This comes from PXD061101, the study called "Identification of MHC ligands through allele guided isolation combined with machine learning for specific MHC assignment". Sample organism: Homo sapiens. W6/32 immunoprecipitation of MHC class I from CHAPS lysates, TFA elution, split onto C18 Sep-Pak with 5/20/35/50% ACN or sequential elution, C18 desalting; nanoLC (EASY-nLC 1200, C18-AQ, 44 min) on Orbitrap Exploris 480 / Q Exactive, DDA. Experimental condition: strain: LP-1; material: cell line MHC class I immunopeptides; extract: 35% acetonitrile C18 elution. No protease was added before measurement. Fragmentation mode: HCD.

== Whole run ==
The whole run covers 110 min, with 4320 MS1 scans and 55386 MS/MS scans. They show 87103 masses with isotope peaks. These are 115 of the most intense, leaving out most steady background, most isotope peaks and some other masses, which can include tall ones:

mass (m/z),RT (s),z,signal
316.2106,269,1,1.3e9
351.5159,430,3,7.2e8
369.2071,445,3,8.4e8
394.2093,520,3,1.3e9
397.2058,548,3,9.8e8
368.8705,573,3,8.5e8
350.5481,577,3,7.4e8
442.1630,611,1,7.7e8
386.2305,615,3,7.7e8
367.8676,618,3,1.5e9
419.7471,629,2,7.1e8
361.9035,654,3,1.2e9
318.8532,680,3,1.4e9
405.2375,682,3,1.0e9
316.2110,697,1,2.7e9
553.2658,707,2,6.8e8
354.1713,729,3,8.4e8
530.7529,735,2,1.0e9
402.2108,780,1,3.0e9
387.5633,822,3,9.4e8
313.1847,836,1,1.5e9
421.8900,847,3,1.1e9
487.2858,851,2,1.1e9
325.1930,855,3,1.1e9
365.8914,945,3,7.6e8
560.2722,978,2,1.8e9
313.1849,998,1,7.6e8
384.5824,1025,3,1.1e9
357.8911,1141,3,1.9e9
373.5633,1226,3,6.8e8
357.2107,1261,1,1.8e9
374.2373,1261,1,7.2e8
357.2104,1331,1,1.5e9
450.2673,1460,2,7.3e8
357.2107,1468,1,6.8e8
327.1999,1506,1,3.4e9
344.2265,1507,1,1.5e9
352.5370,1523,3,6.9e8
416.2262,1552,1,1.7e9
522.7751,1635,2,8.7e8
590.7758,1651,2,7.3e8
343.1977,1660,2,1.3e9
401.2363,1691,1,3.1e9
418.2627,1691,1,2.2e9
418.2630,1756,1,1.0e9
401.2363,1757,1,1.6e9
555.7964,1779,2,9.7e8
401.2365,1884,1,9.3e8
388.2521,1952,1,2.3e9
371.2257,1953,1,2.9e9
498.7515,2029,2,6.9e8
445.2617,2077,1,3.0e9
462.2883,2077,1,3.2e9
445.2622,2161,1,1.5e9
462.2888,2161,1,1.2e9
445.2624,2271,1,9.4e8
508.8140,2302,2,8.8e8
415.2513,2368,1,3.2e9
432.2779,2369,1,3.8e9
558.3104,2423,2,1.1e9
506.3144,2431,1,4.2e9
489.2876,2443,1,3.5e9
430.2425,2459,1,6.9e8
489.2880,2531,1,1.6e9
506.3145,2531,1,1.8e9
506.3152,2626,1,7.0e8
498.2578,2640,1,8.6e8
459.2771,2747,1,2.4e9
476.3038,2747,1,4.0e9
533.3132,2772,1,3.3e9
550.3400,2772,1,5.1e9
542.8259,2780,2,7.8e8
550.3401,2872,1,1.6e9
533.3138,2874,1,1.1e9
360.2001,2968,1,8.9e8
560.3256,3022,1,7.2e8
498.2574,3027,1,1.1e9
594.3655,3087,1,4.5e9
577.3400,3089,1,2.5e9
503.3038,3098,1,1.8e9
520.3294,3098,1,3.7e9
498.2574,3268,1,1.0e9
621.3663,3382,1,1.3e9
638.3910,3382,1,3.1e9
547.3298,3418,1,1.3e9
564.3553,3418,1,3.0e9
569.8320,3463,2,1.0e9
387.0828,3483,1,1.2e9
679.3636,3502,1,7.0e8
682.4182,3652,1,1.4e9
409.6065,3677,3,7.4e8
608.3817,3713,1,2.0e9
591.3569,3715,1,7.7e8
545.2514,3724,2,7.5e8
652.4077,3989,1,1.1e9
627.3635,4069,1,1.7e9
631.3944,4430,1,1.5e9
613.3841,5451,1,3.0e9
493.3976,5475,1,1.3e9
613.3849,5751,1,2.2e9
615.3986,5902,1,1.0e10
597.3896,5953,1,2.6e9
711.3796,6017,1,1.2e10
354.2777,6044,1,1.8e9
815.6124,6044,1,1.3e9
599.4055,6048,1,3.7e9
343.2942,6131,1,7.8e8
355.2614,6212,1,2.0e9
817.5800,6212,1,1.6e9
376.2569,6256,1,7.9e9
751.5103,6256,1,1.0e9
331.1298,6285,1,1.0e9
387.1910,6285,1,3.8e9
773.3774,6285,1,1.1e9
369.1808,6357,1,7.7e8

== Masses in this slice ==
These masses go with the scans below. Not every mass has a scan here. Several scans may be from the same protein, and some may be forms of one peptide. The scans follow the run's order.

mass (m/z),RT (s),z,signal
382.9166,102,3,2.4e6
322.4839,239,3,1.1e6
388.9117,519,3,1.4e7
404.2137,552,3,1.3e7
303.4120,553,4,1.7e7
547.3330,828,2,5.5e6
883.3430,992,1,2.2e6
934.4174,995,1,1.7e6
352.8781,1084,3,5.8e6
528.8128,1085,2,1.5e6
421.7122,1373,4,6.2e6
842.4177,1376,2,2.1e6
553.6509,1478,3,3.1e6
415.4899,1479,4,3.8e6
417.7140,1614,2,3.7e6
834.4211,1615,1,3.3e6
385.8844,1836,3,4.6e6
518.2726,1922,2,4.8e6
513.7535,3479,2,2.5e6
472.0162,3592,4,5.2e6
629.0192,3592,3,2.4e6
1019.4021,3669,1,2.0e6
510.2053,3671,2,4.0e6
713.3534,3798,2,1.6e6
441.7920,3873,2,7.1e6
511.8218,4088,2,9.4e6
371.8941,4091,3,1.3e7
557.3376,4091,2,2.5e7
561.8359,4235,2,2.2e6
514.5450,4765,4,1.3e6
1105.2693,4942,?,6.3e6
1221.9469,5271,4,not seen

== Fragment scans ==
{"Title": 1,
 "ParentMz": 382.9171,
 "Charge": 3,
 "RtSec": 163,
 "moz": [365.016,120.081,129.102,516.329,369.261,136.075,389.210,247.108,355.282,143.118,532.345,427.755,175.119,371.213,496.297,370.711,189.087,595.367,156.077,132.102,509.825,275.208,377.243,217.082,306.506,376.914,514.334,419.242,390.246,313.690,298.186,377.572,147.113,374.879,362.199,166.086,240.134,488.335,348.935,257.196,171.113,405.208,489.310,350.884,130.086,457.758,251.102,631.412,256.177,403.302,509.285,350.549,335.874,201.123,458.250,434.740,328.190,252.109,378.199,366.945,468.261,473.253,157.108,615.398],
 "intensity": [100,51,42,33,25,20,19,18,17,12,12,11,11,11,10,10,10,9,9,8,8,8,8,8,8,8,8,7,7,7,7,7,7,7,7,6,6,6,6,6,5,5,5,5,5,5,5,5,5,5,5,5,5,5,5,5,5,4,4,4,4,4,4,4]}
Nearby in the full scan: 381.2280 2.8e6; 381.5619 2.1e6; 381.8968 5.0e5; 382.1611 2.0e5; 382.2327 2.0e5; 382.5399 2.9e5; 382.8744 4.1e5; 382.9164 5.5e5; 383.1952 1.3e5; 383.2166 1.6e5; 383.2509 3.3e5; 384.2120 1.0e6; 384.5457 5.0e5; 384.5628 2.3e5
Fragment assignments:
| m/z | ion |
|---|---|
| 120.081 | b2-NH3²⁺ |
| 129.102 | y1-H2O |
| 516.329 | b4 |
| 369.261 | b3 |
| 532.345 | y4 |
| 275.208 | y2 |
| 377.243 | p-NH3³⁺ |
| 376.914 | p-H2O³⁺ |
| 514.334 | y4-H2O |
| 147.113 | y1 |
| 488.335 | a4 |
| 257.196 | y2-H2O |
| 130.086 | y1-NH3 |
| 631.412 | y5 |
| 256.177 | b2 |
| 403.302 | y3 |
| 615.398 | b5 |
First choice: RVLFVEKKK
Probability: 0.99
Lower-ranked matches: nothing close
From: Large ribosomal subunit protein bL33m (MRPL33, O75394)

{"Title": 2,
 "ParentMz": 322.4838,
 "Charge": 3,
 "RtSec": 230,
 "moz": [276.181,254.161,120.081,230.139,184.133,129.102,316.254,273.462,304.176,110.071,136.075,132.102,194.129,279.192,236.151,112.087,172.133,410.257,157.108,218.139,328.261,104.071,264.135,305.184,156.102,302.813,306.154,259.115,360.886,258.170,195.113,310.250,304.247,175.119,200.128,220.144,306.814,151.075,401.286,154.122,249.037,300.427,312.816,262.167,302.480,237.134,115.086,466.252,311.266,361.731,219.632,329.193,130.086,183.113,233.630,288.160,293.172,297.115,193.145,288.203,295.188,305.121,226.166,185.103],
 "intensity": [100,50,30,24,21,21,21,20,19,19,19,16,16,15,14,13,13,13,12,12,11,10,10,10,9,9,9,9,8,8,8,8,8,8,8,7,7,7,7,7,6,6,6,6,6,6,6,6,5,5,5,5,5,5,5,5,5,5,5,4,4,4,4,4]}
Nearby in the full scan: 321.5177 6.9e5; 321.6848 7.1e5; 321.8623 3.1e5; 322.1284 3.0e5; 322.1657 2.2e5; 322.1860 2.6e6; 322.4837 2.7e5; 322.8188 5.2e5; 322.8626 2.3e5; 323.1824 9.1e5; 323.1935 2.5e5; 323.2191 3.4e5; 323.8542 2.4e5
Fragment assignments: none
First choice: unidentified

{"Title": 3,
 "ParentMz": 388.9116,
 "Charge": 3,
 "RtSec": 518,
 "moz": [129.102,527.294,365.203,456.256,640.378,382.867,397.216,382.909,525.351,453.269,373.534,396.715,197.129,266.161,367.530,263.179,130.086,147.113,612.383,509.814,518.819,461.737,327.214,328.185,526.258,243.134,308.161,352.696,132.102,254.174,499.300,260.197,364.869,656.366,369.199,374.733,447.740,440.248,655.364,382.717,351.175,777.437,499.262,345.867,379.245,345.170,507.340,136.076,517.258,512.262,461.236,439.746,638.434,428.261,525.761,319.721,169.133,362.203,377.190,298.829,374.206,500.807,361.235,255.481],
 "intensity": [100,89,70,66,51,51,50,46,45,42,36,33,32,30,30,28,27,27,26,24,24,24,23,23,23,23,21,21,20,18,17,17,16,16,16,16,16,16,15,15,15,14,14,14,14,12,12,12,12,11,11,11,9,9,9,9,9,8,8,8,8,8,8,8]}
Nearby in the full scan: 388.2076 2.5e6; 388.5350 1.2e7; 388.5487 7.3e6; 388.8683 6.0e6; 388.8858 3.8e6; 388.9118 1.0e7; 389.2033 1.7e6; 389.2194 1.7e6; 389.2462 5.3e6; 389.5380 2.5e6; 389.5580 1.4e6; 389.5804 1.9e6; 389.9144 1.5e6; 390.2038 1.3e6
Fragment assignments:
| m/z | ion |
|---|---|
| 129.102 | y1-H2O |
| 527.294 | b5 |
| 456.256 | b4 |
| 640.378 | b6 |
| 382.909 | p-H2O³⁺ |
| 525.351 | y4 |
| 453.269 | b8²⁺ |
| 263.179 | y4²⁺ |
| 130.086 | y1-NH3 |
| 147.113 | y1 |
| 612.383 | a6 |
| 509.814 | b9²⁺ |
| 327.214 | b3 |
| 499.300 | a5 |
| 260.197 | y2 |
| 777.437 | b7 |
| 379.245 | internal LHK |
| 507.340 | y4-H2O |
| 638.434 | y5 |
| 428.261 | a4 |
| 319.721 | y5²⁺ |
| 500.807 | b9-H2O²⁺ |
First choice: RVAEALHKLK
Probability: 0.99
Lower-ranked matches: nothing close
From: Putative monooxygenase p33MONOX (KIAA1191, Q96A73)

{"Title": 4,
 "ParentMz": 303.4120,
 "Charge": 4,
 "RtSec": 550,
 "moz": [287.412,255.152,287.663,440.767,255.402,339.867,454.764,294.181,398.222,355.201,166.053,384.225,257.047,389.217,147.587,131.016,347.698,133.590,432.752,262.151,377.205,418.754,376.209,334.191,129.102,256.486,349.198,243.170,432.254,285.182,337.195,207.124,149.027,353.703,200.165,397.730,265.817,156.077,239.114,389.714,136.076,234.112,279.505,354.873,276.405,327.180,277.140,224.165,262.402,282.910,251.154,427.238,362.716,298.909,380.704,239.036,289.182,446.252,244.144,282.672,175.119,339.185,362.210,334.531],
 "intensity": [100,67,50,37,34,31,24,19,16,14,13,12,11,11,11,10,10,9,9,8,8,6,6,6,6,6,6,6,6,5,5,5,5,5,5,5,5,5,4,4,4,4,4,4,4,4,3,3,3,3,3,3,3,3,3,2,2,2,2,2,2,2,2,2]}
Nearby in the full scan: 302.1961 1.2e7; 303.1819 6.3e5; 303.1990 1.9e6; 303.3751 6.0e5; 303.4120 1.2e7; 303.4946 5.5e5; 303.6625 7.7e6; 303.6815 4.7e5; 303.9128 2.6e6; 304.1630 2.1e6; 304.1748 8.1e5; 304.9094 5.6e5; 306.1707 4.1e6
Fragment assignments:
| m/z | ion |
|---|---|
| 287.412 | p-CH4SO⁴⁺ |
| 287.663 | p-CH4SO⁴⁺ M+1 |
| 454.764 | b7²⁺ |
| 398.222 | b6²⁺ |
| 166.053 | y1 |
| 389.217 | b6-H2O²⁺ |
| 147.587 | b2²⁺ |
| 347.698 | b5²⁺ |
| 349.198 | b8³⁺ |
| 265.817 | b6³⁺ |
| 239.114 | y2-CH4SO |
| 277.140 | b2-NH3 |
| 298.909 | p-H2O⁴⁺ |
| 446.252 | b7-NH3²⁺ |
| 339.185 | b5-NH3²⁺ |
First choice: HRFPRTIHM(+15.99)
Probability: 0.99
Lower-ranked matches: nothing close
From: Aminoacylase-1 (ACY1, Q03154)

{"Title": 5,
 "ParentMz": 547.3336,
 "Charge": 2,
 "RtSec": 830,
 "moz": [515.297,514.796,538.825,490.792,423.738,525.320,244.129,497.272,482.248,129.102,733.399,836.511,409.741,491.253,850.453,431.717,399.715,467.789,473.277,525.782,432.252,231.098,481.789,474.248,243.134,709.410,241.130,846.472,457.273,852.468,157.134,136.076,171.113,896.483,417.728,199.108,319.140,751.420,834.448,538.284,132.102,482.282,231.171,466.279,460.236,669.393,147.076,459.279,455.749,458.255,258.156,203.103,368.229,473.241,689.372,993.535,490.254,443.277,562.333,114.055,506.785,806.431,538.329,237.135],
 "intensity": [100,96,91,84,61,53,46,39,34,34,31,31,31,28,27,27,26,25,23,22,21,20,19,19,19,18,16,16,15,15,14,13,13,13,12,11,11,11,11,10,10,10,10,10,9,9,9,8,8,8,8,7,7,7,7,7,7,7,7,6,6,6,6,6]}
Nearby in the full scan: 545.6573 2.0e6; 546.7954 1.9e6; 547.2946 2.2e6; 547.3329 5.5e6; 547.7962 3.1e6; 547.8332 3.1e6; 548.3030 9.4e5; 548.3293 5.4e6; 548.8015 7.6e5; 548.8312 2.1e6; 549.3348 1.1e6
Fragment assignments:
| m/z | ion |
|---|---|
| 538.825 | p-NH3²⁺ |
| 423.738 | b7-NH3²⁺ |
| 836.511 | y7 |
| 473.277 | b8-NH3²⁺ |
| 432.252 | b7²⁺ |
| 481.789 | b8²⁺ |
| 709.410 | b6-NH3 |
| 241.130 | b2-NH3 |
| 846.472 | b7-NH3 |
| 132.102 | y1 |
| 231.171 | y2 |
| 258.156 | b2 |
| 368.229 | y3 |
| 538.329 | p-H2O²⁺ |
First choice: TRAQRLHVL
Probability: 0.75
Lower-ranked matches: nothing close
From: Multiple epidermal growth factor-like domains protein 8 (MEGF8, Q7Z7M0), if the peptide is right

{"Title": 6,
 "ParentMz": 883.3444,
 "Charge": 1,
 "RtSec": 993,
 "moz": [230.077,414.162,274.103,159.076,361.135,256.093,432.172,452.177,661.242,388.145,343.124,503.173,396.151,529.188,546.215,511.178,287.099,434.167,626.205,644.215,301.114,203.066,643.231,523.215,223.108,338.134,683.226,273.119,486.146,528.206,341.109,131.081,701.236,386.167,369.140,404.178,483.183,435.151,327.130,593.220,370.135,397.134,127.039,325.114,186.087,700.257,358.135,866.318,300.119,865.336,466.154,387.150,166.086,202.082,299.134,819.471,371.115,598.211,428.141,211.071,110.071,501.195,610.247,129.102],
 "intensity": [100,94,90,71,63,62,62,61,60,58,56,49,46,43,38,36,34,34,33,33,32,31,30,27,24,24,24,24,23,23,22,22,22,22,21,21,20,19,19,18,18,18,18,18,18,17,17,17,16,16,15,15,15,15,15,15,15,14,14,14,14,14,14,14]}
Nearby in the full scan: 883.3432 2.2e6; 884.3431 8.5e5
Fragment assignments:
| m/z | ion |
|---|---|
| 230.077 | internal ND |
| 414.162 | b5-H2O |
| 274.103 | b3 |
| 159.076 | b2 |
| 361.135 | b4 |
| 432.172 | b5 |
| 452.177 | y4 |
| 661.242 | b7 |
| 388.145 | internal DSAN |
| 343.124 | b4-H2O |
| 529.188 | b6-NH3 |
| 546.215 | b6 |
| 287.099 | internal NDG |
| 434.167 | y4-H2O |
| 644.215 | b7-NH3 |
| 301.114 | internal AND |
| 203.066 | internal DS |
| 643.231 | b7-H2O |
| 523.215 | y5 |
| 223.108 | y2 |
| 338.134 | y3 |
| 273.119 | internal SAN |
| 528.206 | b6-H2O |
| 131.081 | a2 |
| 701.236 | b8-NH3 |
| 404.178 | a5 |
| 435.151 | y4-NH3 |
| 593.220 | y6-NH3 |
| 186.087 | internal AN |
| 700.257 | b8-H2O |
| 358.135 | internal ANDG |
| 866.318 | p-NH3 |
| 865.336 | p-H2O |
| 166.086 | y1 |
| 202.082 | internal ND-CO |
| 610.247 | y6 |
First choice: SADSANDGF
Probability: 0.99
Lower-ranked matches: nothing close
From: Heterogeneous nuclear ribonucleoprotein F (HNRNPF, P52597)

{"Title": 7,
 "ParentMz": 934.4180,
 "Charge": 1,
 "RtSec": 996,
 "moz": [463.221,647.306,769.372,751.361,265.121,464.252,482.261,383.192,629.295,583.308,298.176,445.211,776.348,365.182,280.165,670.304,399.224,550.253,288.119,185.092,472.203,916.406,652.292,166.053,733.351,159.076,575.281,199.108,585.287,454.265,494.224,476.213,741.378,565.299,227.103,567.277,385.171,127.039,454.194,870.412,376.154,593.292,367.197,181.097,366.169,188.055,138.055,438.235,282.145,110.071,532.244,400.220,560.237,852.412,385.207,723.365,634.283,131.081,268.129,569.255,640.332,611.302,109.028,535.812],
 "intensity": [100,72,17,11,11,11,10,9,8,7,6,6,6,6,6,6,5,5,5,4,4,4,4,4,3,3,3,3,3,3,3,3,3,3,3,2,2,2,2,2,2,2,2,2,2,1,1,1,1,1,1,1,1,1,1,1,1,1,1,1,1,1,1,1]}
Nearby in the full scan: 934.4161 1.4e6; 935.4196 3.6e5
Fragment assignments:
| m/z | ion |
|---|---|
| 463.221 | y4 |
| 647.306 | y6 |
| 769.372 | b8 |
| 751.361 | b8-H2O |
| 265.121 | y2 |
| 482.261 | internal PSPTV |
| 383.192 | internal PSPT |
| 629.295 | y6-H2O |
| 583.308 | y6-CH4SO |
| 298.176 | internal PTV |
| 445.211 | y4-H2O |
| 776.348 | y7 |
| 280.165 | internal PTV-H2O |
| 670.304 | b7 |
| 399.224 | y4-CH4SO |
| 550.253 | y5 |
| 288.119 | b3 |
| 185.092 | internal PS |
| 472.203 | b5 |
| 916.406 | p-H2O |
| 652.292 | b7-H2O |
| 166.053 | y1 |
| 159.076 | b2 |
| 199.108 | internal PT |
| 741.378 | a8 |
| 227.103 | internal EP |
| 385.171 | b4 |
| 454.194 | b5-H2O |
| 181.097 | internal PT-H2O |
| 366.169 | y3 |
| 282.145 | internal PSP |
| 532.244 | y5-H2O |
| 385.207 | internal SPTV |
| 131.081 | a2 |
| 569.255 | b6 |
First choice: SAEPSPTVM(+15.99)
Probability: 0.99
Lower-ranked matches: nothing close
From: Paxillin (PXN, P49023)

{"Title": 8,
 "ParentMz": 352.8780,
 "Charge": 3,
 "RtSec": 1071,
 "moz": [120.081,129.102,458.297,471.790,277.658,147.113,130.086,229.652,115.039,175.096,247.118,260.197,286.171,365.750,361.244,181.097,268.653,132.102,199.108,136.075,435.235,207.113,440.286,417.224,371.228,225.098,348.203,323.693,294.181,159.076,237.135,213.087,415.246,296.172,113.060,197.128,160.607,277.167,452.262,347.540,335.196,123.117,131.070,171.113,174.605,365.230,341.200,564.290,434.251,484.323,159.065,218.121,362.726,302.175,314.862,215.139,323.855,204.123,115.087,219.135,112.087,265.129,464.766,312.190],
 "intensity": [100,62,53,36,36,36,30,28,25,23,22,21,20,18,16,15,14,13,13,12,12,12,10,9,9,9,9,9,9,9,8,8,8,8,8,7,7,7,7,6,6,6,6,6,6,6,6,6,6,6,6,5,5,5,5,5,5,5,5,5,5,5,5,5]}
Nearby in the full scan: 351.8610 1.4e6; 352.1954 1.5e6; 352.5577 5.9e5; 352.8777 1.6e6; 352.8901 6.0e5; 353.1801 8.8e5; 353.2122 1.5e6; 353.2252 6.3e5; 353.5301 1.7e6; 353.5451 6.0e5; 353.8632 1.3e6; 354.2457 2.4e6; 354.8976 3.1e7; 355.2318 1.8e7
Fragment assignments:
| m/z | ion |
|---|---|
| 120.081 | imm. F |
| 129.102 | y1-H2O |
| 458.297 | y4 |
| 147.113 | y1 |
| 130.086 | y1-NH3 |
| 229.652 | y4²⁺ |
| 260.197 | y2 |
| 361.244 | y3 |
| 435.235 | b4-NH3 |
| 440.286 | y4-H2O |
| 348.203 | b3-NH3 |
| 294.181 | y5-H2O²⁺ |
| 452.262 | b4 |
| 174.605 | b3-NH3²⁺ |
| 365.230 | b3 |
| 434.251 | b4-H2O |
| 218.121 | b4-NH3²⁺ |
| 464.766 | y8²⁺ |
| 312.190 | internal PTL |
First choice: KVHSFPTLK
Probability: 0.99
Lower-ranked matches: nothing close
From: Protein disulfide-isomerase (P4HB, P07237)

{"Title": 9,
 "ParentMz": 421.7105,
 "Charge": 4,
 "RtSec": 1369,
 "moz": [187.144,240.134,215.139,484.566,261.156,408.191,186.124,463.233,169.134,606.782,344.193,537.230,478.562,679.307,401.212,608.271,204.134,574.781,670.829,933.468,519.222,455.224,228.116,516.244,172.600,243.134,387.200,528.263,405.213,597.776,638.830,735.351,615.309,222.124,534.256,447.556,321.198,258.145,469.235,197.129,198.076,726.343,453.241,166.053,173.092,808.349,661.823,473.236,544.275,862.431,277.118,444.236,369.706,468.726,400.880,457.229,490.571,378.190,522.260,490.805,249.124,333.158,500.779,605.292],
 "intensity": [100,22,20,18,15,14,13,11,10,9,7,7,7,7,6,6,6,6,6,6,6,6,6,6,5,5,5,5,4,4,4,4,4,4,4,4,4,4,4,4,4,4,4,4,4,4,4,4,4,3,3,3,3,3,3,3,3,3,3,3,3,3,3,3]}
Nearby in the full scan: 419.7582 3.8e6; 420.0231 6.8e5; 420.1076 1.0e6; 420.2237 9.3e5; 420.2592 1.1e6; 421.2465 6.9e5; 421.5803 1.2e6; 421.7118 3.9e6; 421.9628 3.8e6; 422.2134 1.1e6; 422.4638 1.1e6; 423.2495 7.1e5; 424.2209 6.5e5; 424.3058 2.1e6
Fragment assignments:
| m/z | ion |
|---|---|
| 187.144 | a2 |
| 240.134 | internal EK-H2O |
| 215.139 | b2 |
| 261.156 | y3 |
| 408.191 | y4 |
| 186.124 | y2-H2O |
| 606.782 | y11²⁺ |
| 344.193 | y4-CH4SO |
| 537.230 | y5 |
| 679.307 | y7 |
| 608.271 | y6 |
| 204.134 | y2 |
| 574.781 | y11-CH4SO²⁺ |
| 670.829 | y12²⁺ |
| 519.222 | y5-H2O |
| 243.134 | internal IE |
| 387.200 | internal EKF-H2O |
| 528.263 | y14³⁺ |
| 405.213 | internal EKF |
| 597.776 | y11-H2O²⁺ |
| 638.830 | b11²⁺ |
| 735.351 | y13²⁺ |
| 615.309 | y7-CH4SO |
| 534.256 | internal EKFE |
| 447.556 | y12³⁺ |
| 258.145 | internal EK |
| 197.129 | b2-H2O |
| 726.343 | y13-H2O²⁺ |
| 808.349 | y8 |
| 661.823 | y12-H2O²⁺ |
| 473.236 | y5-CH4SO |
| 544.275 | y6-CH4SO |
| 277.118 | internal FE |
| 468.726 | y9²⁺ |
| 490.571 | y13³⁺ |
| 249.124 | internal FE-CO |
| 333.158 | internal M(+15.99)GK |
First choice: TIEKFEKEAAEM(+15.99)GKG
Probability: 0.99
Lower-ranked matches: nothing close
From: Elongation factor 1-alpha 1 (EEF1A1, P68104) (or a close relative)

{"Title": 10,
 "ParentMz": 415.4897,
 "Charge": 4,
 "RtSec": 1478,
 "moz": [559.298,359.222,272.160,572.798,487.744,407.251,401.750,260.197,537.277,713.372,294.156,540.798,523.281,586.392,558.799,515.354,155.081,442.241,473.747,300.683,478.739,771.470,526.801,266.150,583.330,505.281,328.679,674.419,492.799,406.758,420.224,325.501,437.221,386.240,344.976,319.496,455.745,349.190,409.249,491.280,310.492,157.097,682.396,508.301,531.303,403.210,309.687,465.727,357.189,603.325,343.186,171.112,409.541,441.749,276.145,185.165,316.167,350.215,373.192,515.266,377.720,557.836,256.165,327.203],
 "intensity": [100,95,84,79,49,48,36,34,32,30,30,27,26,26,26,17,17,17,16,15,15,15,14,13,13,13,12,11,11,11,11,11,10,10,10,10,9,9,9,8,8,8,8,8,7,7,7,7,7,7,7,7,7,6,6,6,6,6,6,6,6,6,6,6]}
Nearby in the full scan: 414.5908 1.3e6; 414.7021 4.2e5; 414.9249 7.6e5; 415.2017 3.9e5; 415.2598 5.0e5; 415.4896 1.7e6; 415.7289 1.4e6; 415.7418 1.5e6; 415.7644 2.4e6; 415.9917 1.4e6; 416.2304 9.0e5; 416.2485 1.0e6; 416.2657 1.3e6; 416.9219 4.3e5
Fragment assignments:
| m/z | ion |
|---|---|
| 272.160 | internal TVA |
| 572.798 | b10²⁺ |
| 487.744 | b8²⁺ |
| 260.197 | y2 |
| 537.277 | b9²⁺ |
| 586.392 | y6 |
| 515.354 | y5 |
| 442.241 | b4 |
| 478.739 | b8-H2O²⁺ |
| 325.501 | b8³⁺ |
| 437.221 | b7²⁺ |
| 171.112 | b2 |
| 373.192 | b6²⁺ |
| 256.165 | internal VGV |
| 327.203 | internal VAVG |
First choice: AVRDM(+15.99)RQTVAVGVIK
Probability: 0.99
Lower-ranked matches: nothing close
From: Elongation factor 1-alpha 1 (EEF1A1, P68104) (or a close relative)

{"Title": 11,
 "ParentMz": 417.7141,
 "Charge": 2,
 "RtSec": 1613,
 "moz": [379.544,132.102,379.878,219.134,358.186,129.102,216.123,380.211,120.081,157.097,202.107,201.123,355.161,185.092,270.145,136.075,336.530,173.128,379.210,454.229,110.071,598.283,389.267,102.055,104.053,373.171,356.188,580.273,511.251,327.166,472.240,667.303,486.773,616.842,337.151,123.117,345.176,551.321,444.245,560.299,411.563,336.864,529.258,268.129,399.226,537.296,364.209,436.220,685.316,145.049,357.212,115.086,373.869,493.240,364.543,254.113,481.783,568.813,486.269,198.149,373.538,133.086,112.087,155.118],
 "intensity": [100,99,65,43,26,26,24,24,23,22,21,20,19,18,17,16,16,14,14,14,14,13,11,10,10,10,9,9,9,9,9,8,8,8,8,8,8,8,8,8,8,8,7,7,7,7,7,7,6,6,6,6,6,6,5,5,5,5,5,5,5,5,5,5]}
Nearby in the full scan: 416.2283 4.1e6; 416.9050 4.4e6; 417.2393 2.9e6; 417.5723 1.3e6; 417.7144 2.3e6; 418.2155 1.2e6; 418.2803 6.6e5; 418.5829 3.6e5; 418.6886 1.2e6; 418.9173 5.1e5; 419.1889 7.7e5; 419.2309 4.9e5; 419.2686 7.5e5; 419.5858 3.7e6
Fragment assignments:
| m/z | ion |
|---|---|
| 132.102 | y1 |
| 219.134 | y2 |
| 157.097 | a2 |
| 201.123 | y2-H2O |
| 355.161 | b4-H2O |
| 185.092 | b2 |
| 454.229 | b5-H2O |
| 598.283 | b7-H2O |
| 373.171 | b4 |
| 511.251 | b6-H2O |
| 472.240 | b5 |
| 345.176 | y4-H2O |
| 444.245 | y5-H2O |
| 529.258 | b6 |
| 685.316 | b8-H2O |
| 254.113 | b3-H2O |
First choice: SPSTVGSSL
Probability: 0.98
Lower-ranked matches: nothing close
From: BRCA2-interacting transcriptional repressor EMSY (EMSY, Q7Z589)

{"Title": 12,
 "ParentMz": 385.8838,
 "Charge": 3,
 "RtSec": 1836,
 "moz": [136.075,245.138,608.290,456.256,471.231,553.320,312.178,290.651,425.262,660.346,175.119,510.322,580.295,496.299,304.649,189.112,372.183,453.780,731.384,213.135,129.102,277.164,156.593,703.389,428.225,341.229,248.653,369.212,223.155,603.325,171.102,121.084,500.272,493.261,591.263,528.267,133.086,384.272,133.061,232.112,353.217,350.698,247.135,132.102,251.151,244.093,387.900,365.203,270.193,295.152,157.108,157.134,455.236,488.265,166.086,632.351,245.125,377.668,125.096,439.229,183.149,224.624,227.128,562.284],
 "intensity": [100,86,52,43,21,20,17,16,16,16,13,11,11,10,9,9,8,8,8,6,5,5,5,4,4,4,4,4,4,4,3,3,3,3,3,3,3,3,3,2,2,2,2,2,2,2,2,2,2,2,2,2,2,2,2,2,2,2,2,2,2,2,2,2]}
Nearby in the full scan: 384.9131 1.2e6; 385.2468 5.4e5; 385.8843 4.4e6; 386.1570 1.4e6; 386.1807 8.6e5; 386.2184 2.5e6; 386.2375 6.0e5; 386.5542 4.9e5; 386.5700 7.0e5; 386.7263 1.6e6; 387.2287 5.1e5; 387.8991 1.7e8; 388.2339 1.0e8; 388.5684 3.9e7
Fragment assignments:
| m/z | ion |
|---|---|
| 456.256 | b4 |
| 553.320 | y5 |
| 312.178 | y2 |
| 425.262 | y3 |
| 660.346 | b6 |
| 175.119 | y1 |
| 496.299 | y4 |
| 731.384 | b7 |
| 213.135 | y3²⁺ |
| 277.164 | y5²⁺ |
| 156.593 | y2²⁺ |
| 703.389 | a7 |
| 341.229 | b3 |
| 248.653 | y4²⁺ |
| 603.325 | b5 |
| 500.272 | y9²⁺ |
| 350.698 | y6²⁺ |
| 270.193 | b2 |
| 295.152 | y2-NH3 |
| 157.108 | y1-H2O |
| 632.351 | a6 |
| 439.229 | b4-NH3 |
First choice: RLADFGALHR
Probability: 0.99
Lower-ranked matches: nothing close
From: Threonine--tRNA ligase, mitochondrial (TARS2, Q9BW92)

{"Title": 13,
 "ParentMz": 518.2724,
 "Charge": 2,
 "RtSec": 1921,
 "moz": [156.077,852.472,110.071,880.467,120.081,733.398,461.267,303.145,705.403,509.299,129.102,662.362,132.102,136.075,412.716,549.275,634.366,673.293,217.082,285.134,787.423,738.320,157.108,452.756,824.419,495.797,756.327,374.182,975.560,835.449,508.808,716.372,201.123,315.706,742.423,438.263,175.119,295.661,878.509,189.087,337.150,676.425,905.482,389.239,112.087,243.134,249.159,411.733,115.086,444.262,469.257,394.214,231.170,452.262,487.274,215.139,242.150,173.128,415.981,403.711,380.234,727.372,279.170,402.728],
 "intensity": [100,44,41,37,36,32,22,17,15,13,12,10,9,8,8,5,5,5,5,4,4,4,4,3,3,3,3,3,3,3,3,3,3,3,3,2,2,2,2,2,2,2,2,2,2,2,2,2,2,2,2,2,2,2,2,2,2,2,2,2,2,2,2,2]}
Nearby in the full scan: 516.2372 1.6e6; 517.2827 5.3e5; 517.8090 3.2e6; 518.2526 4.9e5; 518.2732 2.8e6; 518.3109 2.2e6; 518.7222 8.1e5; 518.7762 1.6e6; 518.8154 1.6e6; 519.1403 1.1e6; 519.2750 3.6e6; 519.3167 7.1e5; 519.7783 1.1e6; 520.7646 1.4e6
Fragment assignments:
| m/z | ion |
|---|---|
| 156.077 | y1 |
| 852.472 | a8 |
| 110.071 | imm. H |
| 880.467 | b8 |
| 120.081 | imm. F |
| 733.398 | b7 |
| 303.145 | y2 |
| 705.403 | a7 |
| 662.362 | b6 |
| 136.075 | imm. Y |
| 549.275 | b5 |
| 634.366 | a6 |
| 285.134 | y2-H2O |
| 374.182 | y3 |
| 716.372 | b7-NH3 |
| 112.087 | imm. R-NH3 |
| 469.257 | y4-H2O |
| 242.150 | internal AGL |
First choice: RTYAGLAFH
Probability: 0.99
Lower-ranked matches: nothing close
From: Solute carrier family 38 member 10 (SLC38A10, Q9HBR0)

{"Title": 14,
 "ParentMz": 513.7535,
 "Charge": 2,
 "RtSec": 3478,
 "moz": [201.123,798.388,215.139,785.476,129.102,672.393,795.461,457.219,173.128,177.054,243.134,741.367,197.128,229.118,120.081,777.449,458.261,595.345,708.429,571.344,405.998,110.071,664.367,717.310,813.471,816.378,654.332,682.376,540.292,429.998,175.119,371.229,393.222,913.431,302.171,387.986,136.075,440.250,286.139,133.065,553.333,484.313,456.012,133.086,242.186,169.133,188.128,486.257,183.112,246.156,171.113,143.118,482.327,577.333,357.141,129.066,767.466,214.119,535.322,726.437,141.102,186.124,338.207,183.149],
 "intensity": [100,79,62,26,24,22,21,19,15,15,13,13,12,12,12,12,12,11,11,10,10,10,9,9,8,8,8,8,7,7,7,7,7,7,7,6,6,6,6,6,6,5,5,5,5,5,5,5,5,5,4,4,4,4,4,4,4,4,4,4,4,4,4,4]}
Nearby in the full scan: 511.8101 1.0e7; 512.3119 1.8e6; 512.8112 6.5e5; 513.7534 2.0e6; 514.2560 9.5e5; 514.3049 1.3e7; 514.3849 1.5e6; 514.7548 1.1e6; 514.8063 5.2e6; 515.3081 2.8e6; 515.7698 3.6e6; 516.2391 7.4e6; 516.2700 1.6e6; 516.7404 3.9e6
Fragment assignments:
| m/z | ion |
|---|---|
| 201.123 | a2 |
| 798.388 | y7 |
| 741.367 | y6 |
| 229.118 | b2 |
| 120.081 | imm. F |
| 654.332 | y5 |
| 540.292 | y4 |
| 175.119 | y1 |
| 393.222 | y3 |
| 286.139 | b3 |
| 246.156 | y2 |
First choice: DLGSNFFAR
Probability: 0.99
Lower-ranked matches: nothing close
From: Solute carrier family 38 member 10 (SLC38A10, Q9HBR0)

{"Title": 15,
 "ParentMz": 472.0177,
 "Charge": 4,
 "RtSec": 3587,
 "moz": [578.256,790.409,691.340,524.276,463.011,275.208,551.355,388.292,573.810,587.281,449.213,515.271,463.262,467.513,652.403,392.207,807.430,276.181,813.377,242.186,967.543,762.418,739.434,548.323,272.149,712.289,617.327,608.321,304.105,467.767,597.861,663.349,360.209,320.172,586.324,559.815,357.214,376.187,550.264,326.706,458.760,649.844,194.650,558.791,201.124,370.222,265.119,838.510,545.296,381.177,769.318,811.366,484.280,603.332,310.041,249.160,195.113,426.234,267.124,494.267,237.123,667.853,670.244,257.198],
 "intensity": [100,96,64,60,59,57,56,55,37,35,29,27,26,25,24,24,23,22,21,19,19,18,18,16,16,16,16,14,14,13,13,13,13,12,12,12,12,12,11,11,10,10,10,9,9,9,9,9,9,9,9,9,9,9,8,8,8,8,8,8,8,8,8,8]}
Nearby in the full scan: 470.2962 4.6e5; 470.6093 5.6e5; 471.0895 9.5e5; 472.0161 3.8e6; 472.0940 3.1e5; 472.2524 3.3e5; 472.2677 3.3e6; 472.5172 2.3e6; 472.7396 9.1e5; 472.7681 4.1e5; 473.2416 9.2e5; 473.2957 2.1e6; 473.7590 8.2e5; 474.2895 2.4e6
Fragment assignments:
| m/z | ion |
|---|---|
| 578.256 | b4 |
| 790.409 | b6 |
| 691.340 | b5 |
| 524.276 | b8²⁺ |
| 275.208 | y2 |
| 551.355 | y4 |
| 388.292 | y3 |
| 573.810 | b9²⁺ |
| 449.213 | b3 |
| 515.271 | b8-H2O²⁺ |
| 467.513 | p-H2O⁴⁺ |
| 652.403 | y5 |
| 276.181 | y4²⁺ |
| 242.186 | internal IK |
| 967.543 | y8 |
| 762.418 | a6 |
| 739.434 | y6 |
| 548.323 | y9²⁺ |
| 617.327 | b10²⁺ |
| 608.321 | b10-H2O²⁺ |
| 467.767 | p-H2O⁴⁺ M+1 |
| 597.861 | y10²⁺ |
| 663.349 | a5 |
| 320.172 | b2 |
| 357.214 | internal VKE |
| 550.264 | a4 |
| 326.706 | y5²⁺ |
| 194.650 | y3²⁺ |
| 370.222 | y6²⁺ |
| 265.119 | internal TY |
| 838.510 | y7 |
| 484.280 | y8²⁺ |
| 237.123 | internal TY-CO |
| 667.853 | b11²⁺ |
| 257.198 | y2-H2O |
First choice: RYEEIVKEVSTYIKK
Probability: 0.99
Lower-ranked matches: nothing close
From: Elongation factor 1-alpha 1 (EEF1A1, P68104) (or a close relative)

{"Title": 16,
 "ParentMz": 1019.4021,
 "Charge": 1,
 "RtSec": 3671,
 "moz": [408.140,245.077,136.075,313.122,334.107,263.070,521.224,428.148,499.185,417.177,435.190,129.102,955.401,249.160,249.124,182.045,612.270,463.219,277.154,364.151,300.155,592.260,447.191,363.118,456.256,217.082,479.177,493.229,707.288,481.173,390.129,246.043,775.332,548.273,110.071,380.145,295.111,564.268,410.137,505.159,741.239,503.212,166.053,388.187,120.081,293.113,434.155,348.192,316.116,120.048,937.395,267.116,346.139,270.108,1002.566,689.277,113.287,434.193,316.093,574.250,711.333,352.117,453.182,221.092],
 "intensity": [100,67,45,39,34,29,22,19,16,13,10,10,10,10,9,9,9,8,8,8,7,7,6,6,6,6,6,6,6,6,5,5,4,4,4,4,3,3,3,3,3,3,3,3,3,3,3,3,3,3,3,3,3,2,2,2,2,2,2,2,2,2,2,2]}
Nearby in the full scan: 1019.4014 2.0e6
Fragment assignments:
| m/z | ion |
|---|---|
| 408.140 | b3 |
| 245.077 | b2 |
| 136.075 | imm. Y |
| 313.122 | y2 |
| 334.107 | internal ADM(+15.99) |
| 263.070 | internal DM(+15.99) |
| 521.224 | b4 |
| 428.148 | y3 |
| 499.185 | y4 |
| 435.190 | y4-CH4SO |
| 955.401 | p-CH4SO |
| 249.160 | internal YI-CO |
| 249.124 | y2-CH4SO |
| 612.270 | y5 |
| 463.219 | internal YIAD |
| 277.154 | internal YI |
| 364.151 | y3-CH4SO |
| 300.155 | internal IAD |
| 592.260 | b5 |
| 447.191 | internal IADM(+15.99) |
| 217.082 | a2 |
| 493.229 | a4 |
| 707.288 | b6 |
| 481.173 | y4-H2O |
| 775.332 | y6 |
| 548.273 | y5-CH4SO |
| 380.145 | a3 |
| 295.111 | y2-H2O |
| 564.268 | a5 |
| 410.137 | y3-H2O |
| 503.212 | b4-H2O |
| 120.081 | imm. F |
| 293.113 | internal EY |
| 348.192 | internal YIA |
| 689.277 | b6-H2O |
| 574.250 | b5-H2O |
| 711.333 | y6-CH4SO |
First choice: DEYIADM(+15.99)F
Probability: 0.99
Lower-ranked matches: nothing close
From: Reticulocalbin-1 (RCN1, Q15293)

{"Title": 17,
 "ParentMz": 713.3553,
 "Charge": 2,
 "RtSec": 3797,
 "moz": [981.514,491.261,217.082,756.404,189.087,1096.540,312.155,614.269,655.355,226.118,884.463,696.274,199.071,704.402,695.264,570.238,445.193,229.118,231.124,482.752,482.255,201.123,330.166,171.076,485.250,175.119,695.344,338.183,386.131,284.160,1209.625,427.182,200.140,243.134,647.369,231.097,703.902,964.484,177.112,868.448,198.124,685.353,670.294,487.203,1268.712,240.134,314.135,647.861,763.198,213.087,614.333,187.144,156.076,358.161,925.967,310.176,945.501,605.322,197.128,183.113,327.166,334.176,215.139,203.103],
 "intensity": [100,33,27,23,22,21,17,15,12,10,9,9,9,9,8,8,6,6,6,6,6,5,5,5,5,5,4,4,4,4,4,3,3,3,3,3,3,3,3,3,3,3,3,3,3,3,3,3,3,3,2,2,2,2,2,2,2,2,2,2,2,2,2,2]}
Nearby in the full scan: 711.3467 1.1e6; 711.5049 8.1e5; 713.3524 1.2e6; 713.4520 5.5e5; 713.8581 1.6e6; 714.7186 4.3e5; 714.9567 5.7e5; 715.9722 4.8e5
Fragment assignments:
| m/z | ion |
|---|---|
| 981.514 | y8 |
| 491.261 | y8²⁺ |
| 217.082 | b2 |
| 756.404 | y6 |
| 189.087 | a2 |
| 1096.540 | y9 |
| 312.155 | b3-H2O |
| 655.355 | y5 |
| 226.118 | internal PQ |
| 884.463 | y7 |
| 199.071 | b2-H2O |
| 445.193 | b4 |
| 229.118 | internal LD |
| 482.752 | y8-NH3²⁺ |
| 482.255 | y8-H2O²⁺ |
| 201.123 | internal LD-CO |
| 330.166 | b3 |
| 485.250 | y3 |
| 175.119 | y1 |
| 338.183 | y2 |
| 1209.625 | y10 |
| 427.182 | b4-H2O |
| 964.484 | y8-NH3 |
| 198.124 | internal PQ-CO |
| 213.087 | internal DP |
| 187.144 | internal TL-CO |
| 605.322 | y10²⁺ |
| 197.128 | internal TL-H2O |
| 327.166 | internal PQT |
| 215.139 | internal TL |
First choice: DTLDPQTGLFYR
Probability: 0.99
Lower-ranked matches: nothing close
From: BRCA2-interacting transcriptional repressor EMSY (EMSY, Q7Z589)

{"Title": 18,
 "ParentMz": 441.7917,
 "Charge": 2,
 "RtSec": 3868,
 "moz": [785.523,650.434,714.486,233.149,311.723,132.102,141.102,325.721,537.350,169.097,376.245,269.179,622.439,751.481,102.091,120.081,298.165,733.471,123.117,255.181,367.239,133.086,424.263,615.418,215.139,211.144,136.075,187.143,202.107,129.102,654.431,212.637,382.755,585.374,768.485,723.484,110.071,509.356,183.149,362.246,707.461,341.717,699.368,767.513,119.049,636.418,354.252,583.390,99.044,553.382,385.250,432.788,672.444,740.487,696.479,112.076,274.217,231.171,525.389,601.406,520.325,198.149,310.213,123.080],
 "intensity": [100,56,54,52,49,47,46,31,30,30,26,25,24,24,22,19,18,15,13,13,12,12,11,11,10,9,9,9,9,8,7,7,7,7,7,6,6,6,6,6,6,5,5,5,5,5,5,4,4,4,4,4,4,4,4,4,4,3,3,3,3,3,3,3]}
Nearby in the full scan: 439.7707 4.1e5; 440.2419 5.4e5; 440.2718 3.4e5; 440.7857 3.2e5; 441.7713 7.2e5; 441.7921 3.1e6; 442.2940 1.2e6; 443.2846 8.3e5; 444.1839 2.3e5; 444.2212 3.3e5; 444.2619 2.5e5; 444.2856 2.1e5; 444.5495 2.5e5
Fragment assignments:
| m/z | ion |
|---|---|
| 785.523 | y7 |
| 650.434 | b6 |
| 714.486 | y6 |
| 233.149 | y2 |
| 132.102 | y1 |
| 141.102 | a2 |
| 325.721 | b6²⁺ |
| 537.350 | b5 |
| 169.097 | b2 |
| 376.245 | b7²⁺ |
| 269.179 | b5²⁺ |
| 622.439 | a6 |
| 751.481 | b7 |
| 733.471 | b7-H2O |
| 367.239 | b7-H2O²⁺ |
| 424.263 | b4 |
| 615.418 | y5 |
| 215.139 | y2-H2O |
| 212.637 | b4²⁺ |
| 723.484 | a7 |
| 509.356 | a5 |
| 767.513 | y7-H2O |
| 432.788 | p-H2O²⁺ |
| 696.479 | y6-H2O |
| 520.325 | b5-NH3 |
First choice: PAVRLITL
Probability: 0.99
Lower-ranked matches: nothing close
From: Protein disulfide-isomerase (P4HB, P07237)

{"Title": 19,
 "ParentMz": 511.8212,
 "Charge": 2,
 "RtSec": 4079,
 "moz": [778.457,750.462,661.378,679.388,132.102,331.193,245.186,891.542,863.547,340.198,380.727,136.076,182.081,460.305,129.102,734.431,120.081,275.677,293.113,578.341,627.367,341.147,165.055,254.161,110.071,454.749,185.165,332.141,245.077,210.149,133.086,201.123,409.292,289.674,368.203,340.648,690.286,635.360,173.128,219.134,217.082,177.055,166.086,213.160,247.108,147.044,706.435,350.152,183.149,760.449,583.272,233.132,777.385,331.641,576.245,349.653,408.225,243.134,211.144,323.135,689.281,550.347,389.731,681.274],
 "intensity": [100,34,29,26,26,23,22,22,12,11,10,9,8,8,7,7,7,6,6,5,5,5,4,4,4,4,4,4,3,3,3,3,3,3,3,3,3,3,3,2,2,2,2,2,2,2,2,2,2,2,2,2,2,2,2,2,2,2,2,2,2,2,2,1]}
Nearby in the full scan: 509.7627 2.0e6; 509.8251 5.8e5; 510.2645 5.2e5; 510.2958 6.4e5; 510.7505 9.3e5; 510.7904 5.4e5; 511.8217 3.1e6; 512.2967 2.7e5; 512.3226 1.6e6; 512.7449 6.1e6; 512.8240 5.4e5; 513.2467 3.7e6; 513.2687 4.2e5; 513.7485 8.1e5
Fragment assignments:
| m/z | ion |
|---|---|
| 778.457 | b7 |
| 750.462 | a7 |
| 661.378 | b6-H2O |
| 679.388 | b6 |
| 132.102 | y1 |
| 331.193 | b6-H2O²⁺ |
| 245.186 | y2 |
| 891.542 | b8 |
| 863.547 | a8 |
| 340.198 | b6²⁺ |
| 380.727 | b7-H2O²⁺ |
| 578.341 | b5 |
| 254.161 | b2 |
| 185.165 | internal VI-CO |
| 201.123 | internal TV |
| 289.674 | b5²⁺ |
| 368.203 | b3 |
| 173.128 | internal TV-CO |
| 213.160 | internal VI |
| 183.149 | internal PI-CO |
| 760.449 | b7-H2O |
| 233.132 | b4²⁺ |
| 211.144 | internal PI |
| 550.347 | a5 |
| 389.731 | b7²⁺ |
First choice: RPNPITVIL
Probability: 0.99
Lower-ranked matches: nothing close
From: Fibrillin-1 (FBN1, P35555)

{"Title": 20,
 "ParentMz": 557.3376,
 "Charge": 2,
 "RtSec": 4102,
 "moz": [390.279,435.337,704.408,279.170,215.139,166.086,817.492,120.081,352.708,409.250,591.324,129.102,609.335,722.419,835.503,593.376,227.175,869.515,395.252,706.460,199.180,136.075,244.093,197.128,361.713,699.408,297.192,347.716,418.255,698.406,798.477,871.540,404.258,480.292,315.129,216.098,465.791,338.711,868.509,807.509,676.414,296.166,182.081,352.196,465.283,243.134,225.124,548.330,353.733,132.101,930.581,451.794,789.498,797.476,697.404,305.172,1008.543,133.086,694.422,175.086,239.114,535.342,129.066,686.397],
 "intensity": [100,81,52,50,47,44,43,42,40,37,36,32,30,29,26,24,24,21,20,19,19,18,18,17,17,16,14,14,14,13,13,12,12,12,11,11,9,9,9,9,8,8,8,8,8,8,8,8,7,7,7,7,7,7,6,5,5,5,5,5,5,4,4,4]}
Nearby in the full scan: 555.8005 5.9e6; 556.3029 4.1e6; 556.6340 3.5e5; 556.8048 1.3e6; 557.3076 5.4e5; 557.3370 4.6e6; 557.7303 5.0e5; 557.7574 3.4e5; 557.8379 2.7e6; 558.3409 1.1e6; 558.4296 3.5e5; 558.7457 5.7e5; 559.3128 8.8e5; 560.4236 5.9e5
Fragment assignments:
| m/z | ion |
|---|---|
| 704.408 | b6-H2O |
| 279.170 | y2 |
| 215.139 | a2 |
| 166.086 | y1 |
| 817.492 | b7-H2O |
| 120.081 | imm. F |
| 352.708 | b6-H2O²⁺ |
| 409.250 | b7-H2O²⁺ |
| 591.324 | b5-H2O |
| 609.335 | b5 |
| 722.419 | b6 |
| 835.503 | b7 |
| 227.175 | internal IL |
| 199.180 | internal IL-CO |
| 361.713 | b6²⁺ |
| 418.255 | b7²⁺ |
| 871.540 | y7 |
| 480.292 | internal IKTH |
| 465.791 | b8-H2O²⁺ |
| 807.509 | a7 |
| 296.166 | b5-H2O²⁺ |
| 352.196 | internal THI |
| 465.283 | internal THIL |
| 243.134 | b2 |
| 225.124 | b2-H2O |
| 548.330 | p-H2O²⁺ |
| 930.581 | b8-H2O |
| 305.172 | b5²⁺ |
| 694.422 | a6 |
| 239.114 | internal TH |
First choice: EIKTHILLF
Probability: 0.99
Lower-ranked matches: nothing close
From: Protein disulfide-isomerase (P4HB, P07237)

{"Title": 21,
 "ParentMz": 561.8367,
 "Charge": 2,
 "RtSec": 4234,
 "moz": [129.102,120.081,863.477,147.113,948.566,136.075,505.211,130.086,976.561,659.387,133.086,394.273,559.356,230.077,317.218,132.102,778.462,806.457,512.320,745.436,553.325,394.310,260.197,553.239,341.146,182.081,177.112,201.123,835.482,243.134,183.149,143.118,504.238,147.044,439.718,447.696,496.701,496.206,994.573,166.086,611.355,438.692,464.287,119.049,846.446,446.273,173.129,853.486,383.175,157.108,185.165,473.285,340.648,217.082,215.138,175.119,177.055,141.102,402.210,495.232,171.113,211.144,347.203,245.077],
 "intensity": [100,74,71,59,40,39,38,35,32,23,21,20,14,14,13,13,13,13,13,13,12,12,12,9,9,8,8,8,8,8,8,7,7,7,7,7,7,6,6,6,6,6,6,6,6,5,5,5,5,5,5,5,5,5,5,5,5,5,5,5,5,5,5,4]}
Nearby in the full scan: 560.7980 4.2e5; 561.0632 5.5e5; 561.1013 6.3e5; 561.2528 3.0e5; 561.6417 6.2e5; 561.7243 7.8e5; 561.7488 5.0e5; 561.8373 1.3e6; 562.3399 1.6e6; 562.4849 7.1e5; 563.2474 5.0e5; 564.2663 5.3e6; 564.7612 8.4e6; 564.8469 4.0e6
Fragment assignments:
| m/z | ion |
|---|---|
| 129.102 | y1-H2O |
| 120.081 | imm. F |
| 863.477 | b7 |
| 147.113 | y1 |
| 948.566 | a8 |
| 130.086 | y1-NH3 |
| 976.561 | b8 |
| 659.387 | b5 |
| 317.218 | y3 |
| 778.462 | a6 |
| 806.457 | b6 |
| 512.320 | b4 |
| 553.325 | p-NH3²⁺ |
| 260.197 | y2 |
| 835.482 | a7 |
| 243.134 | internal LE |
| 143.118 | internal GL-CO |
| 611.355 | y5 |
| 464.287 | y4 |
| 846.446 | b7-NH3 |
| 446.273 | y4-H2O |
| 853.486 | y7 |
| 215.138 | internal LE-CO |
| 171.113 | internal GL |
First choice: RILEFFGLK
Probability: 0.99
Lower-ranked matches: nothing close
From: Protein disulfide-isomerase (P4HB, P07237)

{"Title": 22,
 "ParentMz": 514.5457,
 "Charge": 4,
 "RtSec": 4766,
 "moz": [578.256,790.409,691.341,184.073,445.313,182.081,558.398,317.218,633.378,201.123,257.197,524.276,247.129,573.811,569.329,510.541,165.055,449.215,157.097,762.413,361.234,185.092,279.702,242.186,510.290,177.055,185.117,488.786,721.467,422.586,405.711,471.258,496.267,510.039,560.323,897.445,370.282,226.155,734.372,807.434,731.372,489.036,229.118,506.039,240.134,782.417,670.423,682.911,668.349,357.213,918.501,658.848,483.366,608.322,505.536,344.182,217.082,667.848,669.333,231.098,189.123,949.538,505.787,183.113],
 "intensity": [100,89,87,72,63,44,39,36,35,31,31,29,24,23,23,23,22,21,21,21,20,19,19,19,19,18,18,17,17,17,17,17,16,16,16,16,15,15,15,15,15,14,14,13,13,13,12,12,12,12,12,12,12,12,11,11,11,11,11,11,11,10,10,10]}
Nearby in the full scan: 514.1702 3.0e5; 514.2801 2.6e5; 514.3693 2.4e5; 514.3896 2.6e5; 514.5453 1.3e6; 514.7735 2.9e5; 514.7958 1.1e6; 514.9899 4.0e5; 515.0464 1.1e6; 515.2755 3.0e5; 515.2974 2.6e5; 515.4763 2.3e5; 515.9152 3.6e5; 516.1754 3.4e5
Against scan 15, the neutral mass is about 170.11 Da heavier. The peaks in common include scan 15's b3, b4, b5, b6, b8²⁺, b9²⁺ and b11²⁺. Shifted by that mass, divided by the ion's charge: scan 15's y2 to 445.313 (y4 here), y3 to 558.398 (y5 here), y3²⁺ to 279.702 (y5²⁺ here), y4 to 721.467 (y6 here), y4²⁺ to 361.234 (y6²⁺ here).
Fragment assignments:
| m/z | ion |
|---|---|
| 578.256 | b4 |
| 790.409 | b6 |
| 691.341 | b5 |
| 445.313 | y4 |
| 558.398 | y5 |
| 317.218 | y3 |
| 633.378 | y11²⁺ |
| 201.123 | internal EV-CO |
| 257.197 | internal KK |
| 524.276 | b8²⁺ |
| 573.811 | b9²⁺ |
| 569.329 | y10²⁺ |
| 510.541 | p-NH3⁴⁺ M+1 |
| 449.215 | b3 |
| 762.413 | a6 |
| 361.234 | y6²⁺ |
| 279.702 | y5²⁺ |
| 242.186 | internal IK |
| 510.290 | p-NH3⁴⁺ |
| 721.467 | y6 |
| 422.586 | y11³⁺ |
| 510.039 | p-H2O⁴⁺ |
| 560.323 | y10-H2O²⁺ |
| 370.282 | internal IKK |
| 229.118 | internal EV |
| 682.911 | y12²⁺ |
| 668.349 | b11²⁺ M+1 |
| 357.213 | internal VKE |
| 918.501 | b7 |
| 658.848 | b11-H2O²⁺ |
| 483.366 | internal IKKI |
| 608.322 | b10-H2O²⁺ |
| 667.848 | b11²⁺ |
| 189.123 | y2 |
First choice: RYEEIVKEVSTYIKKIG
Probability: 0.90
Lower-ranked matches: nothing close
From: Elongation factor 1-alpha 1 (EEF1A1, P68104) (or a close relative)

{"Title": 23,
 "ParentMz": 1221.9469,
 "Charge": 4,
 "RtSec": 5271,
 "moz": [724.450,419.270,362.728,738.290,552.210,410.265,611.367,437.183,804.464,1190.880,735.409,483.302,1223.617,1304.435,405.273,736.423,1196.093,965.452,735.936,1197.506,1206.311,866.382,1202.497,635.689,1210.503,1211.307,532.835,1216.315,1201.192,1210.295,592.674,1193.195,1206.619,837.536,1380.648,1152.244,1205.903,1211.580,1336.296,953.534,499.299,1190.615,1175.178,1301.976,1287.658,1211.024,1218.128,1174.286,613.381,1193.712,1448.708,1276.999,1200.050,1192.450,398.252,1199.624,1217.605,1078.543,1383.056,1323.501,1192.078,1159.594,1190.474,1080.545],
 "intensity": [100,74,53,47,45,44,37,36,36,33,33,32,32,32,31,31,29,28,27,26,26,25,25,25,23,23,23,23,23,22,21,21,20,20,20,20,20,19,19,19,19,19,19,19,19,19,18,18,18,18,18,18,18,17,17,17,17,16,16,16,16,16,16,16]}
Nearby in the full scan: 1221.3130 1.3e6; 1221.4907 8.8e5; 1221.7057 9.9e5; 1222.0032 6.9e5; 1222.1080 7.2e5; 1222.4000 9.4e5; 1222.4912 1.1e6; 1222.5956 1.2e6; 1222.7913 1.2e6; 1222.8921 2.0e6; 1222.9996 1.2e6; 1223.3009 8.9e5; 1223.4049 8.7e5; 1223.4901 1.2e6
Fragment assignments: none
First choice: not identified

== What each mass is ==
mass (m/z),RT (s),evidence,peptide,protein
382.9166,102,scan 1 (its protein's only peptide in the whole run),RVLFVEKKK,MRPL33 (rests on one peptide)
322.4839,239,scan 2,no label,-
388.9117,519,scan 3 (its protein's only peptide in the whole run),RVAEALHKLK,KIAA1191 (rests on one peptide)
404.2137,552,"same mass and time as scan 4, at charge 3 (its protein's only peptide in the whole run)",HRFPRTIHM(+15.99),ACY1 (rests on one peptide)
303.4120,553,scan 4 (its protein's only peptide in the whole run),HRFPRTIHM(+15.99),ACY1 (rests on one peptide)
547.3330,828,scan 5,TRAQRLHVL (uncertain),"MEGF8, if the peptide is right"
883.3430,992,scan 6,SADSANDGF,HNRNPF
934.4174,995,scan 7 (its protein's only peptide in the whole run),SAEPSPTVM(+15.99),PXN (rests on one peptide)
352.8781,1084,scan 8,KVHSFPTLK,P4HB
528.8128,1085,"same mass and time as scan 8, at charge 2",KVHSFPTLK,P4HB
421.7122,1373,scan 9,TIEKFEKEAAEM(+15.99)GKG,EEF1A1 (or a close relative)
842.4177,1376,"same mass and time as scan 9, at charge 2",TIEKFEKEAAEM(+15.99)GKG,EEF1A1 (or a close relative)
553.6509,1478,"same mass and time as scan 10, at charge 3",AVRDM(+15.99)RQTVAVGVIK,EEF1A1 (or a close relative)
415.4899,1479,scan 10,AVRDM(+15.99)RQTVAVGVIK,EEF1A1 (or a close relative)
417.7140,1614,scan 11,SPSTVGSSL,EMSY
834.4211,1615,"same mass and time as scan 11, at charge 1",SPSTVGSSL,EMSY
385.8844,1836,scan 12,RLADFGALHR,TARS2
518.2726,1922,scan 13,RTYAGLAFH,SLC38A10
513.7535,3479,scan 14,DLGSNFFAR,SLC38A10
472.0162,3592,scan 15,RYEEIVKEVSTYIKK,EEF1A1 (or a close relative)
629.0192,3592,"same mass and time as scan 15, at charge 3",RYEEIVKEVSTYIKK,EEF1A1 (or a close relative)
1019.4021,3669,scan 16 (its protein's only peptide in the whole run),DEYIADM(+15.99)F,RCN1 (rests on one peptide)
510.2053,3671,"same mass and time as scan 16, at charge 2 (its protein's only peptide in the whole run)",DEYIADM(+15.99)F,RCN1 (rests on one peptide)
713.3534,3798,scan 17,DTLDPQTGLFYR,EMSY
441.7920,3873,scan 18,PAVRLITL,P4HB
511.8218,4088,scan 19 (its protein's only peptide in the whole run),RPNPITVIL,FBN1 (rests on one peptide)
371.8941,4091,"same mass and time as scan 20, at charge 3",EIKTHILLF,P4HB
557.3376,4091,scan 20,EIKTHILLF,P4HB
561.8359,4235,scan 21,RILEFFGLK,P4HB
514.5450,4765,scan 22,RYEEIVKEVSTYIKKIG,EEF1A1 (or a close relative)
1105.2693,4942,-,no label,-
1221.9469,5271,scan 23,no label,-

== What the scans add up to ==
- Scans 8, 18, 20 and 21: 4 peptides of Protein disulfide-isomerase (P4HB, P07237). These scans cover residues 252-260, 300-308, 313-320 and 436-444 of its 508 residues.
- Scans 9, 10, 15 and 22: 4 peptides of Elongation factor 1-alpha 1 (EEF1A1, P68104). These scans cover residues 38-52, 166-182 and 425-439 of its 462 residues. Each could also come from a close relative.
- Scans 11 and 17: 2 peptides of BRCA2-interacting transcriptional repressor EMSY (EMSY, Q7Z589). These scans cover residues 929-940 and 1213-1221 of its 1322 residues.
- Scans 13 and 14: 2 peptides of Solute carrier family 38 member 10 (SLC38A10, Q9HBR0). These scans cover residues 67-75 and 106-114 of its 1119 residues.